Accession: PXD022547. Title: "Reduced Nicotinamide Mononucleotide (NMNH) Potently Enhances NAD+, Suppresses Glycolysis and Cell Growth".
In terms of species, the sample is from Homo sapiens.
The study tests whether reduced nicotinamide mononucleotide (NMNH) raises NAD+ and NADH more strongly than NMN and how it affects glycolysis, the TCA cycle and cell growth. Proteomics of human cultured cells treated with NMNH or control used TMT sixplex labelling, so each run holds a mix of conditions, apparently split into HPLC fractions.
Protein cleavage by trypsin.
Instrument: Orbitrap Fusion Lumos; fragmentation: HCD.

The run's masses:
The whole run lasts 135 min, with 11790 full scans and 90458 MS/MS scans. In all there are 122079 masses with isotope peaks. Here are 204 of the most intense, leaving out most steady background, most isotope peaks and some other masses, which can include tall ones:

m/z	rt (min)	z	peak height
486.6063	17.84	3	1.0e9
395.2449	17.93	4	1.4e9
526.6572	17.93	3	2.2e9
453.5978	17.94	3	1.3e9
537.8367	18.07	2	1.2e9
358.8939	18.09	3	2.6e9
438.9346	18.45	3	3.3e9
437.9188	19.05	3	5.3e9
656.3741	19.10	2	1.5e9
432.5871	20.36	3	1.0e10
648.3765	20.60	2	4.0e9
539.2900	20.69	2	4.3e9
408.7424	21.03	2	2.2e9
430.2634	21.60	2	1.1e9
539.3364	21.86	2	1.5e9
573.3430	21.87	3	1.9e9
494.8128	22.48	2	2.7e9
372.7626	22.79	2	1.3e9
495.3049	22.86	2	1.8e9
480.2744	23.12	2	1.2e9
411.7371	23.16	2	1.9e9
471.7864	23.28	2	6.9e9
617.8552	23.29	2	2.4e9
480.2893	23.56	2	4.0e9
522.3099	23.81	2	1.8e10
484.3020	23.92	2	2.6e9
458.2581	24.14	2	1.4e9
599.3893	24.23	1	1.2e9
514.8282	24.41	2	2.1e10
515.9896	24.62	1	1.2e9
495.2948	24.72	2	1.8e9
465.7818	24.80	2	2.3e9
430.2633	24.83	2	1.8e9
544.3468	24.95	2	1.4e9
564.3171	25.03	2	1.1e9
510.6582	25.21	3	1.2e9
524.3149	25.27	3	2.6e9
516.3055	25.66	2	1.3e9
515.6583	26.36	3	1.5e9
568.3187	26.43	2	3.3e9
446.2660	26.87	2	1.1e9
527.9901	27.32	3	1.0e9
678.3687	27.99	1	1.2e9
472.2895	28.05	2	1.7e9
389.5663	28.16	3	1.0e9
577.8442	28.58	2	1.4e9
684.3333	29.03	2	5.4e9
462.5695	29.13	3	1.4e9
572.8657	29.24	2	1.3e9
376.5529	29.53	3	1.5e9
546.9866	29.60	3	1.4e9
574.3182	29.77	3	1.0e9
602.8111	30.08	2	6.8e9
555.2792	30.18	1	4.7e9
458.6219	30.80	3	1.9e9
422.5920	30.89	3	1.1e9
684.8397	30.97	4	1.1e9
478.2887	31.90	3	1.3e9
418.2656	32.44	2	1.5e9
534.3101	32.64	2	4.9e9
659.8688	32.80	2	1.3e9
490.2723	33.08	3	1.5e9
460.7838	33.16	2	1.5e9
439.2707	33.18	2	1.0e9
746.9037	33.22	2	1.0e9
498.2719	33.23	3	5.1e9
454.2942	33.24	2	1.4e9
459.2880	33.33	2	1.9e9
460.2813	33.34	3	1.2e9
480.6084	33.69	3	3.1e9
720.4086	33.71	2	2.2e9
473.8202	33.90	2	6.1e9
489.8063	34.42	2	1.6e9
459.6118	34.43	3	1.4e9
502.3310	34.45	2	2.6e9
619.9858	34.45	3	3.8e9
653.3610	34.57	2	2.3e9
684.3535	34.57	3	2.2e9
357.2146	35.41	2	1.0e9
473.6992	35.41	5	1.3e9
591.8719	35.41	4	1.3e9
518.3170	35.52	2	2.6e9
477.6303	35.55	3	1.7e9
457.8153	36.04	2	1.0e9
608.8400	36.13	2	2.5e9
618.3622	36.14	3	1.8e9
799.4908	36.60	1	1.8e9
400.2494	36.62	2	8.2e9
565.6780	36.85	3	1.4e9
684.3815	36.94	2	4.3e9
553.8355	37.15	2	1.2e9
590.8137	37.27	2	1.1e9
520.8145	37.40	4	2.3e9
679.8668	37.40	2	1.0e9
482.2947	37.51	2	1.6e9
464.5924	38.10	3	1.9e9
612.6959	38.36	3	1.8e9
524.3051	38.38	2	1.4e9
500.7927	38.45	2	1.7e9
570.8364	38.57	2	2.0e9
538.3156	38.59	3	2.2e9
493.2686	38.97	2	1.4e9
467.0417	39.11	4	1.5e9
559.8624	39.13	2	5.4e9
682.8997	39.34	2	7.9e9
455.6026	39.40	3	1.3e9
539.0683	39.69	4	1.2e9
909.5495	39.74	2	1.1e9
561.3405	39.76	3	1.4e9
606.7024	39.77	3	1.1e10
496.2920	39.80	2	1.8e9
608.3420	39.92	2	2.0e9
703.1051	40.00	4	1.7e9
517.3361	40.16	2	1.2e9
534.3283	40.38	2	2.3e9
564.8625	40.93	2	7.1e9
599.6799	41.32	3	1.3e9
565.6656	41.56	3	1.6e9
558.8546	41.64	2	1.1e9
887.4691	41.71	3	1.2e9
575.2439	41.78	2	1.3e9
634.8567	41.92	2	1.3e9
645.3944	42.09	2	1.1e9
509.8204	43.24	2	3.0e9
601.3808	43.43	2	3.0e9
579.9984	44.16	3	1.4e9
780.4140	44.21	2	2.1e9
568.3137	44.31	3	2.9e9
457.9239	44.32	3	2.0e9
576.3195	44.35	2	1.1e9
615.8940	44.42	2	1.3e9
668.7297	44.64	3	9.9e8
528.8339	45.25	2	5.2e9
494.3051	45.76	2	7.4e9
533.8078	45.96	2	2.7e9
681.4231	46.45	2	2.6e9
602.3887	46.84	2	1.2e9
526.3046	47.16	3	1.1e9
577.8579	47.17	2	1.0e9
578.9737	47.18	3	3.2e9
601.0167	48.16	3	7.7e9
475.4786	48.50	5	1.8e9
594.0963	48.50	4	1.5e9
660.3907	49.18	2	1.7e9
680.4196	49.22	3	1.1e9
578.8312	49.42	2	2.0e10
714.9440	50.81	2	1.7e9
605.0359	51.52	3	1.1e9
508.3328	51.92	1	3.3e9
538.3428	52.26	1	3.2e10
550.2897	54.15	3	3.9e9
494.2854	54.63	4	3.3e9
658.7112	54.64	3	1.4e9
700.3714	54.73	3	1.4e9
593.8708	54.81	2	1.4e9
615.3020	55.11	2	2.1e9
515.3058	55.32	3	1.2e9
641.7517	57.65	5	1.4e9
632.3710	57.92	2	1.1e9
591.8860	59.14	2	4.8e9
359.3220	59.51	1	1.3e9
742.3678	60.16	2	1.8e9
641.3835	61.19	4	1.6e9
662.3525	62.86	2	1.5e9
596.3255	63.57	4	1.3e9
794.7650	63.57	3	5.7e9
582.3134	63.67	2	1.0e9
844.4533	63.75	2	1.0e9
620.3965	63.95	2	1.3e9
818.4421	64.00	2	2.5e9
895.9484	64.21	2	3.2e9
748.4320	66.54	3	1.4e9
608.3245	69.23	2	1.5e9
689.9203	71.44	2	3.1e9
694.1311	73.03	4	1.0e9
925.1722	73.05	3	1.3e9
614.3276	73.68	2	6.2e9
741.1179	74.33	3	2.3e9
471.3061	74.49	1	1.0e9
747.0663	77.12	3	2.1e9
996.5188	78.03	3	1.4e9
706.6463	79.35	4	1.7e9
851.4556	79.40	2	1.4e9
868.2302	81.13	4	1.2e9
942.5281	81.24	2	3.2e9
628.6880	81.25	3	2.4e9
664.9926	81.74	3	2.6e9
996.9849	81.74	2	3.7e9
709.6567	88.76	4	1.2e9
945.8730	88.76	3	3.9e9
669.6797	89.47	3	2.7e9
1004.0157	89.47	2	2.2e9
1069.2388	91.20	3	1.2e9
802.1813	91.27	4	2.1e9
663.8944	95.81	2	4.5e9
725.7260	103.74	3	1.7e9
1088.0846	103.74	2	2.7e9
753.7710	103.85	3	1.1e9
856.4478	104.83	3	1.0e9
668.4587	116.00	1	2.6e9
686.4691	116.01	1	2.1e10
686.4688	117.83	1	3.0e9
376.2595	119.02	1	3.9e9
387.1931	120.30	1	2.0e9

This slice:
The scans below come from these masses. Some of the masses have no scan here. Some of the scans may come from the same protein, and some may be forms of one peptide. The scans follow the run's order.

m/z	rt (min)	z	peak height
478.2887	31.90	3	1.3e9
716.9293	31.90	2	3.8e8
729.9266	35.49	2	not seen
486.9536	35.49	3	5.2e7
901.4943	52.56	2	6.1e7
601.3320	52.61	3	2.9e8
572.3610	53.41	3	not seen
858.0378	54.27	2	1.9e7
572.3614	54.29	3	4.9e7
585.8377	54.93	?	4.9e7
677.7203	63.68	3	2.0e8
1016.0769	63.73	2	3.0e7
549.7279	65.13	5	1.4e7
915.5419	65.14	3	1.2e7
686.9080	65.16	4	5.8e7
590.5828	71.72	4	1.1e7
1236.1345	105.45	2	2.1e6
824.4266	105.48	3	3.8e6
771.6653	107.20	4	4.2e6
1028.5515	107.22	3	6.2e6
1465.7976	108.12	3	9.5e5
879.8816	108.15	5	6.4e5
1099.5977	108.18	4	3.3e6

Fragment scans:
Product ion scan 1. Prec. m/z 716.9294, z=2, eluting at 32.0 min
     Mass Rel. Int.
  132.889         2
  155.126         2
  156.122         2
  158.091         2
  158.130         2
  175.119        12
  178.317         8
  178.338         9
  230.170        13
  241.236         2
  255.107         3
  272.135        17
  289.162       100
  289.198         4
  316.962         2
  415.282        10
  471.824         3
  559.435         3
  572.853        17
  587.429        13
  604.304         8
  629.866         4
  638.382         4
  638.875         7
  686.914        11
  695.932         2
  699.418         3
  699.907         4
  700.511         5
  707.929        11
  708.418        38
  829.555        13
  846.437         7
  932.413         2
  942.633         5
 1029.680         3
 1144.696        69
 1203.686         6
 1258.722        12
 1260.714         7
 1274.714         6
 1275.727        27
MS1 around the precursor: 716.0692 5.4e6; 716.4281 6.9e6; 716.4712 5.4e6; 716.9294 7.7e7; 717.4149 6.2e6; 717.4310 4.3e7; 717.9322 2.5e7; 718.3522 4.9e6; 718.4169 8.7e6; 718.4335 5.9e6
ID: [TMT6plex]-K[TMT6plex]LELSDNR (near certain, 99%)
From: Acidic leucine-rich nuclear phosphoprotein 32 family member A (ANP32A, P39687)
Identified fragments: 289.162 [y2], 1144.696 [b6], 708.418 [prec-NH3++], 272.135 [y2-NH3], 572.853 [b6++], 587.429 [b1], 230.170 [cleaved tag], 829.555 [b3], 175.119 [y1], 707.929 [prec-H2O++], 604.304 [y5], 846.437 [y7], 700.511 [b2], 942.633 [b4], 1029.680 [b5], 471.824 [b4++], 559.435 [a1], 158.091 [y1-NH3]

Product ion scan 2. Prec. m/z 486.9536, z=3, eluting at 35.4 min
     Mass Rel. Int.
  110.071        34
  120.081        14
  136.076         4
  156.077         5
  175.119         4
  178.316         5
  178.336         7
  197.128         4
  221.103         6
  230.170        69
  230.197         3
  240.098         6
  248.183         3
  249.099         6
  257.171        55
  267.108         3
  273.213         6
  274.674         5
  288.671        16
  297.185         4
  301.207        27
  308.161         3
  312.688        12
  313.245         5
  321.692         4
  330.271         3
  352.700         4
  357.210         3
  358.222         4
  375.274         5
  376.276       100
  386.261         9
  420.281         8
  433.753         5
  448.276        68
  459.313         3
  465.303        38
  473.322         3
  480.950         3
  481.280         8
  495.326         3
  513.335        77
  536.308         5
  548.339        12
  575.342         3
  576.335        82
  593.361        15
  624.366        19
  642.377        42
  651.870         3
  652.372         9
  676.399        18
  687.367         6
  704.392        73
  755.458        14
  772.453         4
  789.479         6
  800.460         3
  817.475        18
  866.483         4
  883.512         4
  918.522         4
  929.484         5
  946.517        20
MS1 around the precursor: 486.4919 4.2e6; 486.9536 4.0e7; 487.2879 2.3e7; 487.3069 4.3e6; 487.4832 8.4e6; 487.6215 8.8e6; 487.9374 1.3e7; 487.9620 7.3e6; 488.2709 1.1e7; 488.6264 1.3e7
ID: [TMT6plex]-AFQQLEHK[TMT6plex] (near certain, 99%)
From: Testis-specific Y-encoded-like protein 1 (TSPYL1, Q9H0U9)
Identified fragments: 376.276 [y1], 576.335 [b3], 513.335 [y2], 704.392 [b4], 230.170 [cleaved tag], 448.276 [b2], 257.171 [y2++], 642.377 [y3], 110.071 [Imm-H], 301.207 [b1], 946.517 [b6], 624.366 [y3-H2O], 676.399 [a4], 817.475 [b5], 755.458 [y4], 120.081 [Imm-F], 312.688 [y3-H2O++], 548.339 [a3], 481.280 [prec-NH3+++], 420.281 [a2], 789.479 [a5], 249.099 [internal EH-H2O], 687.367 [b4-NH3], 273.213 [a1], 929.484 [b6-NH3], 433.753 [y5-NH3++], 321.692 [y3++], 918.522 [a6], 883.512 [y5], 480.950 [prec-H2O+++], 267.108 [internal EH], 495.326 [y2-H2O]

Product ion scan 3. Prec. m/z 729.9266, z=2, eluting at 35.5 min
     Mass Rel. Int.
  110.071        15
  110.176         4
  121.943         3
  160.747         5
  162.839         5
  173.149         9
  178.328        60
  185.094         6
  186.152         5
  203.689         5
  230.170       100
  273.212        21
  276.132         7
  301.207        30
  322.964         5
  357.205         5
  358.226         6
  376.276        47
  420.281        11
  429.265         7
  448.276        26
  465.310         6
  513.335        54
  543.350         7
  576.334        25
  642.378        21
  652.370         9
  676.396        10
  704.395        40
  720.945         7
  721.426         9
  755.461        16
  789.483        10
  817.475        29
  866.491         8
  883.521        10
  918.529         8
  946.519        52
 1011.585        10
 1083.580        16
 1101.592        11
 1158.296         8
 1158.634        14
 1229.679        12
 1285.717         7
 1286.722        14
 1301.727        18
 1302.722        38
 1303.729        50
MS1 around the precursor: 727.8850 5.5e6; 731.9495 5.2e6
Same neutral mass as scan 2, at another charge and at about the same time. Recurring here: that scan's b4, b5, b6, y1, y2, y3, y4 and y5.
ID: [TMT6plex]-AFQQLEHK[TMT6plex] (near certain, 99%)
From: Testis-specific Y-encoded-like protein 1 (TSPYL1, Q9H0U9)
Identified fragments: 230.170 [cleaved tag], 513.335 [y2], 946.519 [b6], 376.276 [y1], 704.395 [b4], 301.207 [b1], 817.475 [b5], 448.276 [b2], 576.334 [b3], 642.378 [y3], 273.212 [a1], 755.461 [y4], 1083.580 [b7], 110.071 [Imm-H], 420.281 [a2], 883.521 [y5], 1011.585 [y6], 676.396 [a4], 789.483 [a5], 866.491 [y5-NH3], 918.529 [a6], 276.132 [internal FQ]

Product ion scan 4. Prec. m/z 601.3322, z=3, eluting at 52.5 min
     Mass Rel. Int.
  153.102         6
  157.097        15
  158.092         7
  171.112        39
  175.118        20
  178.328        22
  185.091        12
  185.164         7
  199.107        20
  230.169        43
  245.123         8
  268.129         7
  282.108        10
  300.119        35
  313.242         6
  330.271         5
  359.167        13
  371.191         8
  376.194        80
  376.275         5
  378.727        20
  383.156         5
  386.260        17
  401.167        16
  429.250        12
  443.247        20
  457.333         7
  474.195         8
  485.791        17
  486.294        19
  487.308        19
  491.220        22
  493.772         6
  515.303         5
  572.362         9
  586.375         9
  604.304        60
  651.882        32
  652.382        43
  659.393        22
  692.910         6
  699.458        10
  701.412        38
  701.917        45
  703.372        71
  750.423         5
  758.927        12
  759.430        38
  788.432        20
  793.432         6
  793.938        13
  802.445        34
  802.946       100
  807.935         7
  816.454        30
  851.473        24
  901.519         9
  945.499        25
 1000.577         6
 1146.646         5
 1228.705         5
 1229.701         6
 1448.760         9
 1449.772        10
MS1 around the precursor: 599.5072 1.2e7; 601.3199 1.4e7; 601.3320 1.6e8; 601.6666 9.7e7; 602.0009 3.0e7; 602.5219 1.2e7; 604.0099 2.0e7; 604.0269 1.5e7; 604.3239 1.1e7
ID: TPSDVK[TMT6plex]ELVLDNSR (near certain, 99%)
From: Acidic leucine-rich nuclear phosphoprotein 32 family member A (ANP32A, P39687)
Identified fragments: 376.194 [y3], 703.372 [y6], 604.304 [y5], 701.917 [y10++ 13C], 230.169 [cleaved tag], 652.382 [y9++ 13C], 171.112 [a2], 701.412 [y10++], 300.119 [internal PSD], 802.445 [y12++], 651.882 [y9++], 816.454 [y7], 945.499 [y8], 659.393 [internal SDVK[TMT6plex]], 491.220 [y4], 199.107 [b2], 175.118 [y1], 487.308 [internal K[TMT6plex]E], 401.167 [b4], 157.097 [internal PS-CO], 793.938 [y12-NH3++], 359.167 [y3-NH3], 758.927 [y11++], 185.091 [internal PS], 429.250 [b6++], 282.108 [internal PSD-H2O], 699.458 [internal VK[TMT6plex]EL], 586.375 [internal VK[TMT6plex]E], 572.362 [internal DVK[TMT6plex]], 245.123 [y2-NH3], 474.195 [y4-NH3], 268.129 [b3-H2O], 158.092 [y1-NH3], 457.333 [internal VK[TMT6plex]], 493.772 [b7++], 793.432 [y12-H2O++], 750.423 [y11-NH3++], 383.156 [b4-H2O]

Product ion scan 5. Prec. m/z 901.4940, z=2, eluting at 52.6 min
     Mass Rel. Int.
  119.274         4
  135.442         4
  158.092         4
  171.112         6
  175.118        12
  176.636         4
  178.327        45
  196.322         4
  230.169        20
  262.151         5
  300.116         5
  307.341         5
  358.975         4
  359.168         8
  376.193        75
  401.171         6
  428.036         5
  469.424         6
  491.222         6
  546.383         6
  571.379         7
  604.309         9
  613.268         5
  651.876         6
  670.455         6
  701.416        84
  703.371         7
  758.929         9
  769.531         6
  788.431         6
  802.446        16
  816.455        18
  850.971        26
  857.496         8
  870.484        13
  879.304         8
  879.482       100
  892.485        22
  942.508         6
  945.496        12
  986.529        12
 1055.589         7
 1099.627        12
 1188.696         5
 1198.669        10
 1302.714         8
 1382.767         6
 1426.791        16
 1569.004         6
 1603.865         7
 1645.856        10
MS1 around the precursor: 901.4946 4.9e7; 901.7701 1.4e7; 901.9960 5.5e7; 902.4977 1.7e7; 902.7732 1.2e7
The same neutral mass as scan 4, in a different charge state and at about the same time. Recurring here: that scan's y5, y6, y7, y8, y9++, y10++, y11++ and y12++.
ID: TPSDVK[TMT6plex]ELVLDNSR (near certain, 99%)
From: Acidic leucine-rich nuclear phosphoprotein 32 family member A (ANP32A, P39687)
Identified fragments: 701.416 [y10++], 376.193 [y3], 850.971 [y13++], 892.485 [prec-H2O++], 230.169 [cleaved tag], 816.455 [y7], 1426.791 [b11], 802.446 [y12++], 945.496 [y8], 986.529 [b7], 175.118 [y1], 1099.627 [b8], 1198.669 [b9], 604.309 [y5], 758.929 [y11++], 359.168 [y3-NH3], 857.496 [b6], 703.371 [y6], 1603.865 [y12], 401.171 [b4], 491.222 [y4], 171.112 [a2], 651.876 [y9++], 262.151 [y2], 300.116 [internal PSD], 158.092 [y1-NH3]

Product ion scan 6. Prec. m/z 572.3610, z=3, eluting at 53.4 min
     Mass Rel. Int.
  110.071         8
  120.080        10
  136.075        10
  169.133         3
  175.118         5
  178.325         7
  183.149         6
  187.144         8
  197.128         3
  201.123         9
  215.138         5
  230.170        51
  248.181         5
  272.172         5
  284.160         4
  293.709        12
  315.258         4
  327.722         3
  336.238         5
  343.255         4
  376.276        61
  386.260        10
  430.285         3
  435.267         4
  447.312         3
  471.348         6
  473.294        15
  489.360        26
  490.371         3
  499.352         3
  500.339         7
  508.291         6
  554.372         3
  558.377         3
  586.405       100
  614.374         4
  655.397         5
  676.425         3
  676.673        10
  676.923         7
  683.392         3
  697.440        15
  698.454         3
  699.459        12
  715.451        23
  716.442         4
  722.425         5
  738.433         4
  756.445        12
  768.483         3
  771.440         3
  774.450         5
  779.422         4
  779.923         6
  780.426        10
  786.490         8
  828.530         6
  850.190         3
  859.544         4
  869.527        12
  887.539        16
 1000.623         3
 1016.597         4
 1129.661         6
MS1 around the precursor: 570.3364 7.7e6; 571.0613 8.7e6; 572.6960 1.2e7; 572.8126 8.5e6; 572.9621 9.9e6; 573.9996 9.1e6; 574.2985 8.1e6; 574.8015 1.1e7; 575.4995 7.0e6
ID: IK[TMT6plex]DLSTIEPLK[TMT6plex] (very likely, 85%); else LK[TMT6plex]DISTLEPLK[TMT6plex] (long shot, 15%)
From: Acidic leucine-rich nuclear phosphoprotein 32 family member A (ANP32A, P39687) (or a close relative)
Identified fragments under the best match: 586.405 [y3], 376.276 [y1], 230.170 [cleaved tag], 489.360 [y2], 715.451 [y4], 887.539 [b6], 697.440 [y4-H2O], 473.294 [internal K[TMT6plex]D], 869.527 [b6-H2O], 293.709 [y3++], 699.459 [b4], 201.123 [internal LS], 786.490 [b5], 187.144 [internal TI-CO], 1129.661 [b8], 471.348 [b2], 828.530 [y5], 215.138 [internal TI], 435.267 [b6-H2O++], 859.544 [a6], 1000.623 [b7], 197.128 [internal TI-H2O], 558.377 [a3], 768.483 [b5-H2O]

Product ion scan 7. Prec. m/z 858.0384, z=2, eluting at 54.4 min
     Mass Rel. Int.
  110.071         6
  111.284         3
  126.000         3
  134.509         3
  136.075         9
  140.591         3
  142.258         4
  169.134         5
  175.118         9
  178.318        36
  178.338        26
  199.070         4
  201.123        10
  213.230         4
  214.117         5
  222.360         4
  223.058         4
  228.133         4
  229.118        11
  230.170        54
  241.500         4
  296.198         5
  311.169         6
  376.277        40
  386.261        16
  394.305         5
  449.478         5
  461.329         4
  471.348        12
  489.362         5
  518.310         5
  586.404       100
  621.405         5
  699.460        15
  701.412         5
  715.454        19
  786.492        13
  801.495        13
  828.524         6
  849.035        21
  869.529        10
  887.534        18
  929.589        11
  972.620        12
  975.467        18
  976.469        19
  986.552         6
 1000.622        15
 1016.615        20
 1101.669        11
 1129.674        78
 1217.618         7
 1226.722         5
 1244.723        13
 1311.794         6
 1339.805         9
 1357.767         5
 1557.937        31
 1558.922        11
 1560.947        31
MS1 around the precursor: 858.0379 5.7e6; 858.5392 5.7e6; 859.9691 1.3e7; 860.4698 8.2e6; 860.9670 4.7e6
The same neutral mass as scan 6, at another charge. The peaks in common include scan 6's b6, b7, b8, y1, y2, y3, y4 and y5.
ID: IK[TMT6plex]DLSTIEPLK[TMT6plex] (very likely, 85%); else LK[TMT6plex]DISTLEPLK[TMT6plex] (long shot, 15%)
From: Acidic leucine-rich nuclear phosphoprotein 32 family member A (ANP32A, P39687) (or a close relative)
Identified fragments under the best match: 586.404 [y3], 1129.674 [b8], 230.170 [cleaved tag], 376.277 [y1], 849.035 [prec-H2O++], 1016.615 [y7], 715.454 [y4], 887.534 [b6], 699.460 [b4], 1000.622 [b7], 786.492 [b5], 1244.723 [y9], 801.495 [y10++], 471.348 [b2], 1101.669 [a8], 929.589 [y6], 229.118 [internal DL], 869.529 [b6-H2O], 201.123 [internal LS], 1339.805 [b10], 828.524 [y5], 1226.722 [b9], 489.362 [y2]

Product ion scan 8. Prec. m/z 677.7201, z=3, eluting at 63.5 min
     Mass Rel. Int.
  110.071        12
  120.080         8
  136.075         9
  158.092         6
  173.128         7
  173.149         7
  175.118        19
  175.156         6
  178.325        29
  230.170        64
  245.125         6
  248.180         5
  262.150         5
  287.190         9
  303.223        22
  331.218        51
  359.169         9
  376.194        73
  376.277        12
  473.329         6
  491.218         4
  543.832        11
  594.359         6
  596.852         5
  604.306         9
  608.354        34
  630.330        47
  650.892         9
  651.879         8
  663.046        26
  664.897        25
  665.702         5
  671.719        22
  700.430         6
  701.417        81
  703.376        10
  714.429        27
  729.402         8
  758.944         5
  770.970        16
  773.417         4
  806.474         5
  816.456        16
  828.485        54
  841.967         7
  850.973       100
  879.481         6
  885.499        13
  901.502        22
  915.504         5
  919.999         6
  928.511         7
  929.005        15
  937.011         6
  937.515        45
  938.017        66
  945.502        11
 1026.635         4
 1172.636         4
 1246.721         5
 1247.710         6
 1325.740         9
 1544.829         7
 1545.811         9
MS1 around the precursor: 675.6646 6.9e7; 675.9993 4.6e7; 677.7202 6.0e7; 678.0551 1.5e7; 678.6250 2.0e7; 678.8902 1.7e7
Compared with scan 4, the neutral mass is about 229.16 Da heavier. The peaks in common include that scan's y3, y4, y5, y6, y7, y8, y9++ and y10++. Shifted by that mass, divided by the ion's charge: scan 4's b4 to 630.330, b6++ to 543.832, b7++ to 608.354.
ID: [TMT6plex]-TPSDVK[TMT6plex]ELVLDNSR (near certain, 99%)
From: Acidic leucine-rich nuclear phosphoprotein 32 family member A (ANP32A, P39687)
Identified fragments: 850.973 [y13++], 701.417 [y10++], 376.194 [y3], 230.170 [cleaved tag], 828.485 [b11++], 331.218 [b1], 630.330 [b4], 608.354 [b7++], 714.429 [b9++], 664.897 [b8++], 671.719 [prec-H2O+++], 303.223 [a1], 175.118 [y1], 816.456 [y7], 770.970 [b10++], 885.499 [b12++], 945.502 [y8], 543.832 [b6++], 703.376 [y6], 604.306 [y5], 359.169 [y3-NH3], 651.879 [y9++], 729.402 [b5], 841.967 [y13-H2O++], 245.125 [y2-NH3], 158.092 [y1-NH3], 262.150 [y2], 491.218 [y4]

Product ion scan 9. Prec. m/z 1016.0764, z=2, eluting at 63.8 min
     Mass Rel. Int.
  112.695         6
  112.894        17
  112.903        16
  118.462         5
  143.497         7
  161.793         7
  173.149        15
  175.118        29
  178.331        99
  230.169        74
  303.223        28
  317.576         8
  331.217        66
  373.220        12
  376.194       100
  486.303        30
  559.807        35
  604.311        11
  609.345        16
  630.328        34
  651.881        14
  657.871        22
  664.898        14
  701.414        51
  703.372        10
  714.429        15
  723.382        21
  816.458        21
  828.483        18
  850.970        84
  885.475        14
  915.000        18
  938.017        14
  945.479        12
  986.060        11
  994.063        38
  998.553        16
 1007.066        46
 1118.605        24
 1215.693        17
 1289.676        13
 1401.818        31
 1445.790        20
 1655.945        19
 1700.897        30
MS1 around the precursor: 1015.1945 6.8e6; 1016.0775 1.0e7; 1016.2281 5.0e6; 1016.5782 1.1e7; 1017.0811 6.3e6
The same neutral mass as scan 8, in a different charge state and at about the same time. Shared peaks include scan 8's y1, y3, y5, y6, y7, y9++, y10++ and y13++.
ID: [TMT6plex]-TPSDVK[TMT6plex]ELVLDNSR (near certain, 99%)
From: Acidic leucine-rich nuclear phosphoprotein 32 family member A (ANP32A, P39687)
Identified fragments: 376.194 [y3], 850.970 [y13++], 230.169 [cleaved tag], 331.217 [b1], 701.414 [y10++], 1007.066 [prec-H2O++], 630.328 [b4], 1401.818 [y10], 175.118 [y1], 303.223 [a1], 816.458 [y7], 1655.945 [b11], 828.483 [b11++], 1215.693 [b7], 714.429 [b9++], 651.881 [y9++], 664.898 [b8++], 604.311 [y5], 703.372 [y6]

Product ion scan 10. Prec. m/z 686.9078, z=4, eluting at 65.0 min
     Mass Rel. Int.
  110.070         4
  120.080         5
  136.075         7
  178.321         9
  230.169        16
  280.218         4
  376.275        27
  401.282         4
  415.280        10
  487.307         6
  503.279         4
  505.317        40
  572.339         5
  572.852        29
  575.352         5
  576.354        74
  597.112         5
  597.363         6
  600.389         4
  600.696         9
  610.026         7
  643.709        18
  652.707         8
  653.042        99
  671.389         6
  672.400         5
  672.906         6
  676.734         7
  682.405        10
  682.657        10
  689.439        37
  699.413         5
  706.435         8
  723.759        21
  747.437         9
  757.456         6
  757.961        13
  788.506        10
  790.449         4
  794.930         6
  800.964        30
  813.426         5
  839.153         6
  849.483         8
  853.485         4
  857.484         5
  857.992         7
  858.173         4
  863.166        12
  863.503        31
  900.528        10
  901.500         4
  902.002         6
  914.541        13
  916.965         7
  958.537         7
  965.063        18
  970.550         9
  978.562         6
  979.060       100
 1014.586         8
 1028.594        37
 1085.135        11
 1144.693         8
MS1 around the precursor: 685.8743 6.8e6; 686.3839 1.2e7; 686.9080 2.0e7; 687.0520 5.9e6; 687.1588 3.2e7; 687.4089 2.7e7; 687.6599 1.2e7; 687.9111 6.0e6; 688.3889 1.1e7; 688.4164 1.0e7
ID: [TMT6plex]-K[TMT6plex]LELSDNRVSGGLEVLAEK[TMT6plex] (near certain, 98%)
From: Acidic leucine-rich nuclear phosphoprotein 32 family member A (ANP32A, P39687)
Identified fragments: 979.060 [b14++], 653.042 [b14+++], 576.354 [y3], 505.317 [y2], 689.439 [y4], 1028.594 [b15++], 572.852 [b6++], 376.275 [y1], 723.759 [b16+++], 230.169 [cleaved tag], 914.541 [b13++], 1085.135 [b16++], 788.506 [y5], 415.280 [b3++], 900.528 [y6-NH3], 682.657 [prec-NH3++++], 682.405 [prec-H2O++++], 970.550 [b14-NH3++], 747.437 [b17+++], 849.483 [b12-NH3++], 1144.693 [b6], 610.026 [b13+++], 857.992 [b12++], 958.537 [y16++], 757.456 [b9++], 902.002 [y15++], 487.307 [y2-H2O], 699.413 [b8-NH3++], 790.449 [b18+++]

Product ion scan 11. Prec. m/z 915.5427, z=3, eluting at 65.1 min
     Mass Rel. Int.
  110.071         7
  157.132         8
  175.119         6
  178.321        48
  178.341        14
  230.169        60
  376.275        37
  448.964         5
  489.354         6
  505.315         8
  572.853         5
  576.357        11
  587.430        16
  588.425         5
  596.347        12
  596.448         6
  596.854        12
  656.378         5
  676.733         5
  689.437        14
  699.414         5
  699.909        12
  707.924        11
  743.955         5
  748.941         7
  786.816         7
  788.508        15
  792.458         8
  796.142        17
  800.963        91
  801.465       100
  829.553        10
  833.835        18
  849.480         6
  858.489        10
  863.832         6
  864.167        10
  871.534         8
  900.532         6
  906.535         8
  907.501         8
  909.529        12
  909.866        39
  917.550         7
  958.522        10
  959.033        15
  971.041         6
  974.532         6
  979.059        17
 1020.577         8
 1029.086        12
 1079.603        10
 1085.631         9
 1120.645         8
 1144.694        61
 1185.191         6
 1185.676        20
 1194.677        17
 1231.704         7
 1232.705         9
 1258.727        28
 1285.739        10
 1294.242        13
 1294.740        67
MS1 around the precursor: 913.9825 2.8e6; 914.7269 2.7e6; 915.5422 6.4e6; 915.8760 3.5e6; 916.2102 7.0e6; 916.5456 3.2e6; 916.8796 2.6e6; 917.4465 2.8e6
The same neutral mass as scan 10, in a different charge state and at about the same time. The peaks in common include that scan's b6++, b14++, y1, y2, y3, y4, y5 and y16++.
ID: [TMT6plex]-K[TMT6plex]LELSDNRVSGGLEVLAEK[TMT6plex] (near certain, 99%)
From: Acidic leucine-rich nuclear phosphoprotein 32 family member A (ANP32A, P39687)
Identified fragments: 801.465 [b10++ 13C], 800.963 [b10++], 1144.694 [b6], 230.169 [cleaved tag], 909.866 [prec-NH3+++], 376.275 [y1], 1258.727 [b7], 979.059 [b14++], 587.430 [b1], 788.508 [y5], 689.437 [y4], 909.529 [prec-H2O+++], 576.357 [y3], 707.924 [b8++], 1079.603 [y18++], 829.553 [b3], 858.489 [y14++], 958.522 [y16++], 1232.705 [y10 13C], 505.315 [y2], 1120.645 [b17++], 792.458 [b10-NH3++], 748.941 [b9-NH3++], 917.550 [y6], 1231.704 [y10], 1185.191 [b18++], 849.480 [b12-NH3++], 900.532 [y6-NH3], 743.955 [y12++], 572.853 [b6++], 699.414 [b8-NH3++]

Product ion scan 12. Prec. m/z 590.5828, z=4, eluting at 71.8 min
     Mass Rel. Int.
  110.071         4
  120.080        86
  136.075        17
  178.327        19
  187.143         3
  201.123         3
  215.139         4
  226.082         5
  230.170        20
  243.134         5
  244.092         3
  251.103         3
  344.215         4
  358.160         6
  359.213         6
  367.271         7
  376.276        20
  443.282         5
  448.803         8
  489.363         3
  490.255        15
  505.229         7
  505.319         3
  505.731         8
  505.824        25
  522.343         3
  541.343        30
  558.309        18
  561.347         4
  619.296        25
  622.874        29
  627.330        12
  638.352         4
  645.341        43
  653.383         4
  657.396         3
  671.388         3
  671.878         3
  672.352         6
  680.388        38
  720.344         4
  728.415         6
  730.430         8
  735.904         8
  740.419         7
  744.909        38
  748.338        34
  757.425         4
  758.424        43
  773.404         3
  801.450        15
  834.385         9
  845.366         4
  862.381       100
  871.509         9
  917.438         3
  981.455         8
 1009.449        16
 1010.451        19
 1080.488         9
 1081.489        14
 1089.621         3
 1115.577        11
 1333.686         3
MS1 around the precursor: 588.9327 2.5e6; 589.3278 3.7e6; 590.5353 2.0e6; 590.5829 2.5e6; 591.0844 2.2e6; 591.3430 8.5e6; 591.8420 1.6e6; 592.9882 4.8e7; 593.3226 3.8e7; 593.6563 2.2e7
ID: [TMT6plex]-NVDSILEDYANYK[TMT6plex]K[TMT6plex] (near certain, 99%)
From: Mortality factor 4-like protein 1 (MORF4L1, Q9UBU8)
Identified fragments: 645.341 [b4], 758.424 [b5], 744.909 [y8++], 680.388 [y7++], 541.343 [y5++], 622.874 [y6++], 505.824 [y4++], 230.170 [cleaved tag], 376.276 [y1], 558.309 [b3], 136.075 [Imm-Y], 801.450 [y9++], 627.330 [b4-H2O], 1115.577 [b8], 871.509 [b6], 448.803 [y3++], 730.430 [a5], 735.904 [y8-H2O++], 367.271 [y2++], 740.419 [b5-H2O], 358.160 [internal LED], 443.282 [b2], 243.134 [internal LE], 215.139 [internal LE-CO], 344.215 [b1], 671.878 [y7-NH3++], 201.123 [internal SI], 671.388 [y7-H2O++]

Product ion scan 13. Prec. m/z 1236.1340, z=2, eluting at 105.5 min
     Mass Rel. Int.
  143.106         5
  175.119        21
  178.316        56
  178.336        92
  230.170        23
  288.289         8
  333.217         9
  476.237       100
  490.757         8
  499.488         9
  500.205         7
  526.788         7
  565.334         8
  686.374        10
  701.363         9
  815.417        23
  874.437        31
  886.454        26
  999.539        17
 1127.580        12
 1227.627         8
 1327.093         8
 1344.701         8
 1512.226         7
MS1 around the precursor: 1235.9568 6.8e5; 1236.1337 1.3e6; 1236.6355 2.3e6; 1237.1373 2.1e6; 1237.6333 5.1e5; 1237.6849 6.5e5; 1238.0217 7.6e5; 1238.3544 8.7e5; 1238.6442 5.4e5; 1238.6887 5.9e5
ID: [TMT6plex]-MDPLEAIQLELDTVNAQADR (very likely, 90%)
From: Testis-specific Y-encoded-like protein 1 (TSPYL1, Q9H0U9)
Identified fragments: 476.237 [b2], 874.437 [y8], 886.454 [b6], 230.170 [cleaved tag], 815.417 [b5], 175.119 [y1], 999.539 [b7], 686.374 [b4], 333.217 [a1], 1227.627 [prec-NH3++]

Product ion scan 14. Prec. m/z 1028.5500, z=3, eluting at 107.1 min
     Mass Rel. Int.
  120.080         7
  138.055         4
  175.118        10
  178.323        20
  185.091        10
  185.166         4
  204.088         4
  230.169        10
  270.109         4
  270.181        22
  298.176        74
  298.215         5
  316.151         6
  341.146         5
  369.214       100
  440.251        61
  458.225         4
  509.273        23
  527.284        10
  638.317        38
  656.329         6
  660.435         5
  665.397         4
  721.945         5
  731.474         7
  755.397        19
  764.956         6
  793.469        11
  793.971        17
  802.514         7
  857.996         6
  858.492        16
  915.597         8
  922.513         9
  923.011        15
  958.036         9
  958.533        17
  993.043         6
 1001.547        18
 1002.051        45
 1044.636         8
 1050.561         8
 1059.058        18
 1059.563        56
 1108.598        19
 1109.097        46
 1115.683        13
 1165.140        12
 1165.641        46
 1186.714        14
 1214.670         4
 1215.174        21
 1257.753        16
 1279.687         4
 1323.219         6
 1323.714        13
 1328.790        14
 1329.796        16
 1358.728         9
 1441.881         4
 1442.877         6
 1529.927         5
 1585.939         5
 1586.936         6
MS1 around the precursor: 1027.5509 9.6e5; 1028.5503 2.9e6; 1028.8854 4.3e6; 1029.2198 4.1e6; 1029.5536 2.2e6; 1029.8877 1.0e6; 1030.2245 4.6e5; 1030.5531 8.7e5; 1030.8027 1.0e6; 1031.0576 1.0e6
ID: [Acetyl]-AAIAASEVLVDSAEEGSLAAAAELAAQK[TMT6plex]R (near certain, 99%)
From: Pre-mRNA-splicing factor SYF2 (SYF2, O95926)
Identified fragments: 369.214 [b4], 298.176 [b3], 440.251 [b5], 1109.097 [y20++ 13C], 638.317 [b7-H2O], 509.273 [b6-H2O], 270.181 [a3], 1108.598 [y20++], 755.397 [b8], 1059.058 [y19++], 1001.547 [y18++], 793.971 [y14++ 13C], 958.533 [y17++ 13C], 1257.753 [y10], 1329.796 [y11 13C], 923.011 [y16++ 13C], 1186.714 [y9], 1328.790 [y11], 1115.683 [y8], 1165.140 [y21++], 793.469 [y14++], 527.284 [b6], 175.118 [y1], 230.169 [cleaved tag], 185.091 [b2], 922.513 [y16++], 958.036 [y17++], 915.597 [y6], 1044.636 [y7], 731.474 [y4], 802.514 [y5], 1586.936 [y14 13C], 316.151 [internal SEV], 1442.877 [y12 13C], 656.329 [b7], 764.956 [y13++], 857.996 [y15++], 993.043 [y18-NH3++], 660.435 [y3], 1585.939 [y14], 1214.670 [y22++], 1441.881 [y12]

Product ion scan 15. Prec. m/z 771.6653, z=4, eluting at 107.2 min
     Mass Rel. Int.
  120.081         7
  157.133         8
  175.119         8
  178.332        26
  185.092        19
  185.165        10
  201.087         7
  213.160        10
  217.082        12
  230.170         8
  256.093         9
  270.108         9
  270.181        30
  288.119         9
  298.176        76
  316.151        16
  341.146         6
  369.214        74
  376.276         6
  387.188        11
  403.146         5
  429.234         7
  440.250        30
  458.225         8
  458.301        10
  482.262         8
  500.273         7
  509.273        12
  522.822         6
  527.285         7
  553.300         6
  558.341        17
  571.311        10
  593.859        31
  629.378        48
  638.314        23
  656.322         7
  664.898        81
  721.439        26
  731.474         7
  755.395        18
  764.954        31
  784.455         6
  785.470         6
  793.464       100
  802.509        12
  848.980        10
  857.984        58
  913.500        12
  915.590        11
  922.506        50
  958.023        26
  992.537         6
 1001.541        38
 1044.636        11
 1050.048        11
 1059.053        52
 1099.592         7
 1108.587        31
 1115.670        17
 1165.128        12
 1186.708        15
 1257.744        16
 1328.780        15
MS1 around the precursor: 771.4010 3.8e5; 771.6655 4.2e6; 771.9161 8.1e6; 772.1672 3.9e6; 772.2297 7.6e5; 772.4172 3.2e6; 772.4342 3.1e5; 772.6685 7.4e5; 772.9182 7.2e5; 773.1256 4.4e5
Same neutral mass as scan 14, in a different charge state and at about the same time. Recurring here: that scan's y14++, y15++, y16++, y17++, y18++, y19++, y20++ and y21++.
ID: [Acetyl]-AAIAASEVLVDSAEEGSLAAAAELAAQK[TMT6plex]R (near certain, 99%)
From: Pre-mRNA-splicing factor SYF2 (SYF2, O95926)
Identified fragments: 793.464 [y14++], 664.898 [y11++], 298.176 [b3], 369.214 [b4], 857.984 [y15++], 1059.053 [y19++], 922.506 [y16++], 629.378 [y10++], 1001.541 [y18++], 1108.587 [y20++], 764.954 [y13++], 593.859 [y9++], 440.250 [b5], 270.181 [a3], 721.439 [y12++], 958.023 [y17++], 638.314 [b7-H2O], 185.092 [b2], 755.395 [b8], 558.341 [y8++], 1115.670 [y8], 1257.744 [y10], 316.151 [internal SEV], 1186.708 [y9], 1328.780 [y11], 509.273 [b6-H2O], 913.500 [y16-H2O++], 217.082 [internal SE], 802.509 [y5], 1165.128 [y21++], 387.188 [internal ASEV], 1050.048 [y19-H2O++], 915.590 [y6], 1044.636 [y7], 213.160 [internal VL], 458.301 [y6++], 848.980 [y15-H2O++], 185.165 [internal VL-CO], 270.108 [internal ASE-H2O], 288.119 [internal ASE], 230.170 [cleaved tag], 175.119 [y1], 429.234 [internal SEVL], 656.322 [b7], 527.285 [b6], 731.474 [y4], 1099.592 [y20-H2O++], 201.087 [internal AE], 522.822 [y7++], 992.537 [y18-H2O++], 784.455 [y14-H2O++], 403.146 [internal DSAE]

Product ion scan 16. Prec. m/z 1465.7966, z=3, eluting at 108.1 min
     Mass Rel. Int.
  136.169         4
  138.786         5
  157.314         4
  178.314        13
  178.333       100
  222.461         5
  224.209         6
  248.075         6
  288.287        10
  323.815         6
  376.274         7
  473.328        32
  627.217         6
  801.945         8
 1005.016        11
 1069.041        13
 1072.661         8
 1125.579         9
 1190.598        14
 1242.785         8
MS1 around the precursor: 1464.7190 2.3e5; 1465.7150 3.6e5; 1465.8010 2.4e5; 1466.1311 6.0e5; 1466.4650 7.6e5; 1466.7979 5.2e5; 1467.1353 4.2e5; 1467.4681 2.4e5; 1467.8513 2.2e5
ID: [TMT6plex]-SNEGK[TMT6plex]LEGLTDEFEELEFLSTINVGLTSIANLPK[TMT6plex] (toss-up, 60%)
From: Acidic leucine-rich nuclear phosphoprotein 32 family member A (ANP32A, P39687), if the peptide is right
Identified fragments: 473.328 [y2], 1069.041 [b15++], 1125.579 [b16++], 1242.785 [y10], 801.945 [b11++], 1072.661 [y8], 376.274 [y1]

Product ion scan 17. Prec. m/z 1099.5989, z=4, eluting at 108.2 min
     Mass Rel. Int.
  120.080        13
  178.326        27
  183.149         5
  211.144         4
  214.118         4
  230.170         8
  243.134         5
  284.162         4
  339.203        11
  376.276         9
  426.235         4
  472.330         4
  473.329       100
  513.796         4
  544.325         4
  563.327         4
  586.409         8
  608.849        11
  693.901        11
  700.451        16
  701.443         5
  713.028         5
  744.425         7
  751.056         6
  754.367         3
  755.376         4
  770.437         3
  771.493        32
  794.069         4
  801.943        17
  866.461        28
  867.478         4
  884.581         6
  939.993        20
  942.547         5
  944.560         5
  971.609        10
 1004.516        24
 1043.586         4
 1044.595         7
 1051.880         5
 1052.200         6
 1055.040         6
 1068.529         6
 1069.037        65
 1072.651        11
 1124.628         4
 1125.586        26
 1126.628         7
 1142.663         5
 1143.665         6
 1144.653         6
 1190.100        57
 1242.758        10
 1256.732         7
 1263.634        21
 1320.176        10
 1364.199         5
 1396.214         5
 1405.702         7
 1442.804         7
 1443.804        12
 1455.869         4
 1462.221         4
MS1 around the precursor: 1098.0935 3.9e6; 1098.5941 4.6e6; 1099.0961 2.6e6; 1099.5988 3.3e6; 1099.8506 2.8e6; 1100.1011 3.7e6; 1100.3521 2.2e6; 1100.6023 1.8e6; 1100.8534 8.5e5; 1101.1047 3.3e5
ID: [TMT6plex]-SNEGK[TMT6plex]LEGLTDEFEELEFLSTINVGLTSIANLPK[TMT6plex] (near certain, 99%)
From: Acidic leucine-rich nuclear phosphoprotein 32 family member A (ANP32A, P39687)
Identified fragments: 473.329 [y2], 1069.037 [b15++], 1190.100 [b17++], 771.493 [y5], 866.461 [b12++], 1125.586 [b16++], 1004.516 [b14++], 1263.634 [b18++], 939.993 [b13++], 801.943 [b11++], 700.451 [y4], 120.080 [Imm-F], 693.901 [b9++], 608.849 [b7++], 1072.651 [y8], 1320.176 [b19++], 971.609 [y7], 1242.758 [y10], 376.276 [y1], 586.409 [y3], 230.170 [cleaved tag], 1405.702 [b21-NH3++], 744.425 [b10++], 884.581 [y6], 183.149 [internal LP-CO], 243.134 [internal LE], 211.144 [internal LP], 214.118 [internal NV], 1455.869 [y12], 544.325 [b6++]

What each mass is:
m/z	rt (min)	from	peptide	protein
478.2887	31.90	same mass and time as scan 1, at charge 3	[TMT6plex]-K[TMT6plex]LELSDNR	ANP32A
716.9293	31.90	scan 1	[TMT6plex]-K[TMT6plex]LELSDNR	ANP32A
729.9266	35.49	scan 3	[TMT6plex]-AFQQLEHK[TMT6plex]	TSPYL1
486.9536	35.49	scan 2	[TMT6plex]-AFQQLEHK[TMT6plex]	TSPYL1
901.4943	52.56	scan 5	TPSDVK[TMT6plex]ELVLDNSR	ANP32A
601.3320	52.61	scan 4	TPSDVK[TMT6plex]ELVLDNSR	ANP32A
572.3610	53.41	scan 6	IK[TMT6plex]DLSTIEPLK[TMT6plex]	ANP32A (or a close relative)
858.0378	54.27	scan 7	IK[TMT6plex]DLSTIEPLK[TMT6plex]	ANP32A (or a close relative)
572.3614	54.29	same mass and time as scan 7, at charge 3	IK[TMT6plex]DLSTIEPLK[TMT6plex]	ANP32A (or a close relative)
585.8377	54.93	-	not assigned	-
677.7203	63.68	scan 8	[TMT6plex]-TPSDVK[TMT6plex]ELVLDNSR	ANP32A
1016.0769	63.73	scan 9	[TMT6plex]-TPSDVK[TMT6plex]ELVLDNSR	ANP32A
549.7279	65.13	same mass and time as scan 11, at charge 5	[TMT6plex]-K[TMT6plex]LELSDNRVSGGLEVLAEK[TMT6plex]	ANP32A
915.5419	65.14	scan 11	[TMT6plex]-K[TMT6plex]LELSDNRVSGGLEVLAEK[TMT6plex]	ANP32A
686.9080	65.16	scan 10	[TMT6plex]-K[TMT6plex]LELSDNRVSGGLEVLAEK[TMT6plex]	ANP32A
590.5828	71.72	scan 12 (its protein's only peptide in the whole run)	[TMT6plex]-NVDSILEDYANYK[TMT6plex]K[TMT6plex]	MORF4L1 (rests on one peptide)
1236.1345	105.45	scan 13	[TMT6plex]-MDPLEAIQLELDTVNAQADR	TSPYL1
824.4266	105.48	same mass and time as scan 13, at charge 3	[TMT6plex]-MDPLEAIQLELDTVNAQADR	TSPYL1
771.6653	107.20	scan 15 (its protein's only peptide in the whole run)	[Acetyl]-AAIAASEVLVDSAEEGSLAAAAELAAQK[TMT6plex]R	SYF2 (rests on one peptide)
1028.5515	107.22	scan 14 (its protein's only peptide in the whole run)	[Acetyl]-AAIAASEVLVDSAEEGSLAAAAELAAQK[TMT6plex]R	SYF2 (rests on one peptide)
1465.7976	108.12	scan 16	[TMT6plex]-SNEGK[TMT6plex]LEGLTDEFEELEFLSTINVGLTSIANLPK[TMT6plex] (uncertain)	ANP32A, if the peptide is right
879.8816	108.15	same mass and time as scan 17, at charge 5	[TMT6plex]-SNEGK[TMT6plex]LEGLTDEFEELEFLSTINVGLTSIANLPK[TMT6plex]	ANP32A
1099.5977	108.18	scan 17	[TMT6plex]-SNEGK[TMT6plex]LEGLTDEFEELEFLSTINVGLTSIANLPK[TMT6plex]	ANP32A

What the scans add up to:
- Scans 1, 4, 5, 6, 7, 8, 9, 10, 11 and 17: 5 peptides of Acidic leucine-rich nuclear phosphoprotein 32 family member A (ANP32A, P39687). These scans cover residues 15-62, 68-86 and 100-110 of its 249 residues. 1 of the peptides could also come from a close relative. Scan 16 may belong here too.
- Scans 2, 3 and 13: 2 peptides of Testis-specific Y-encoded-like protein 1 (TSPYL1, Q9H0U9). These scans cover residues 229-256 of its 437 residues.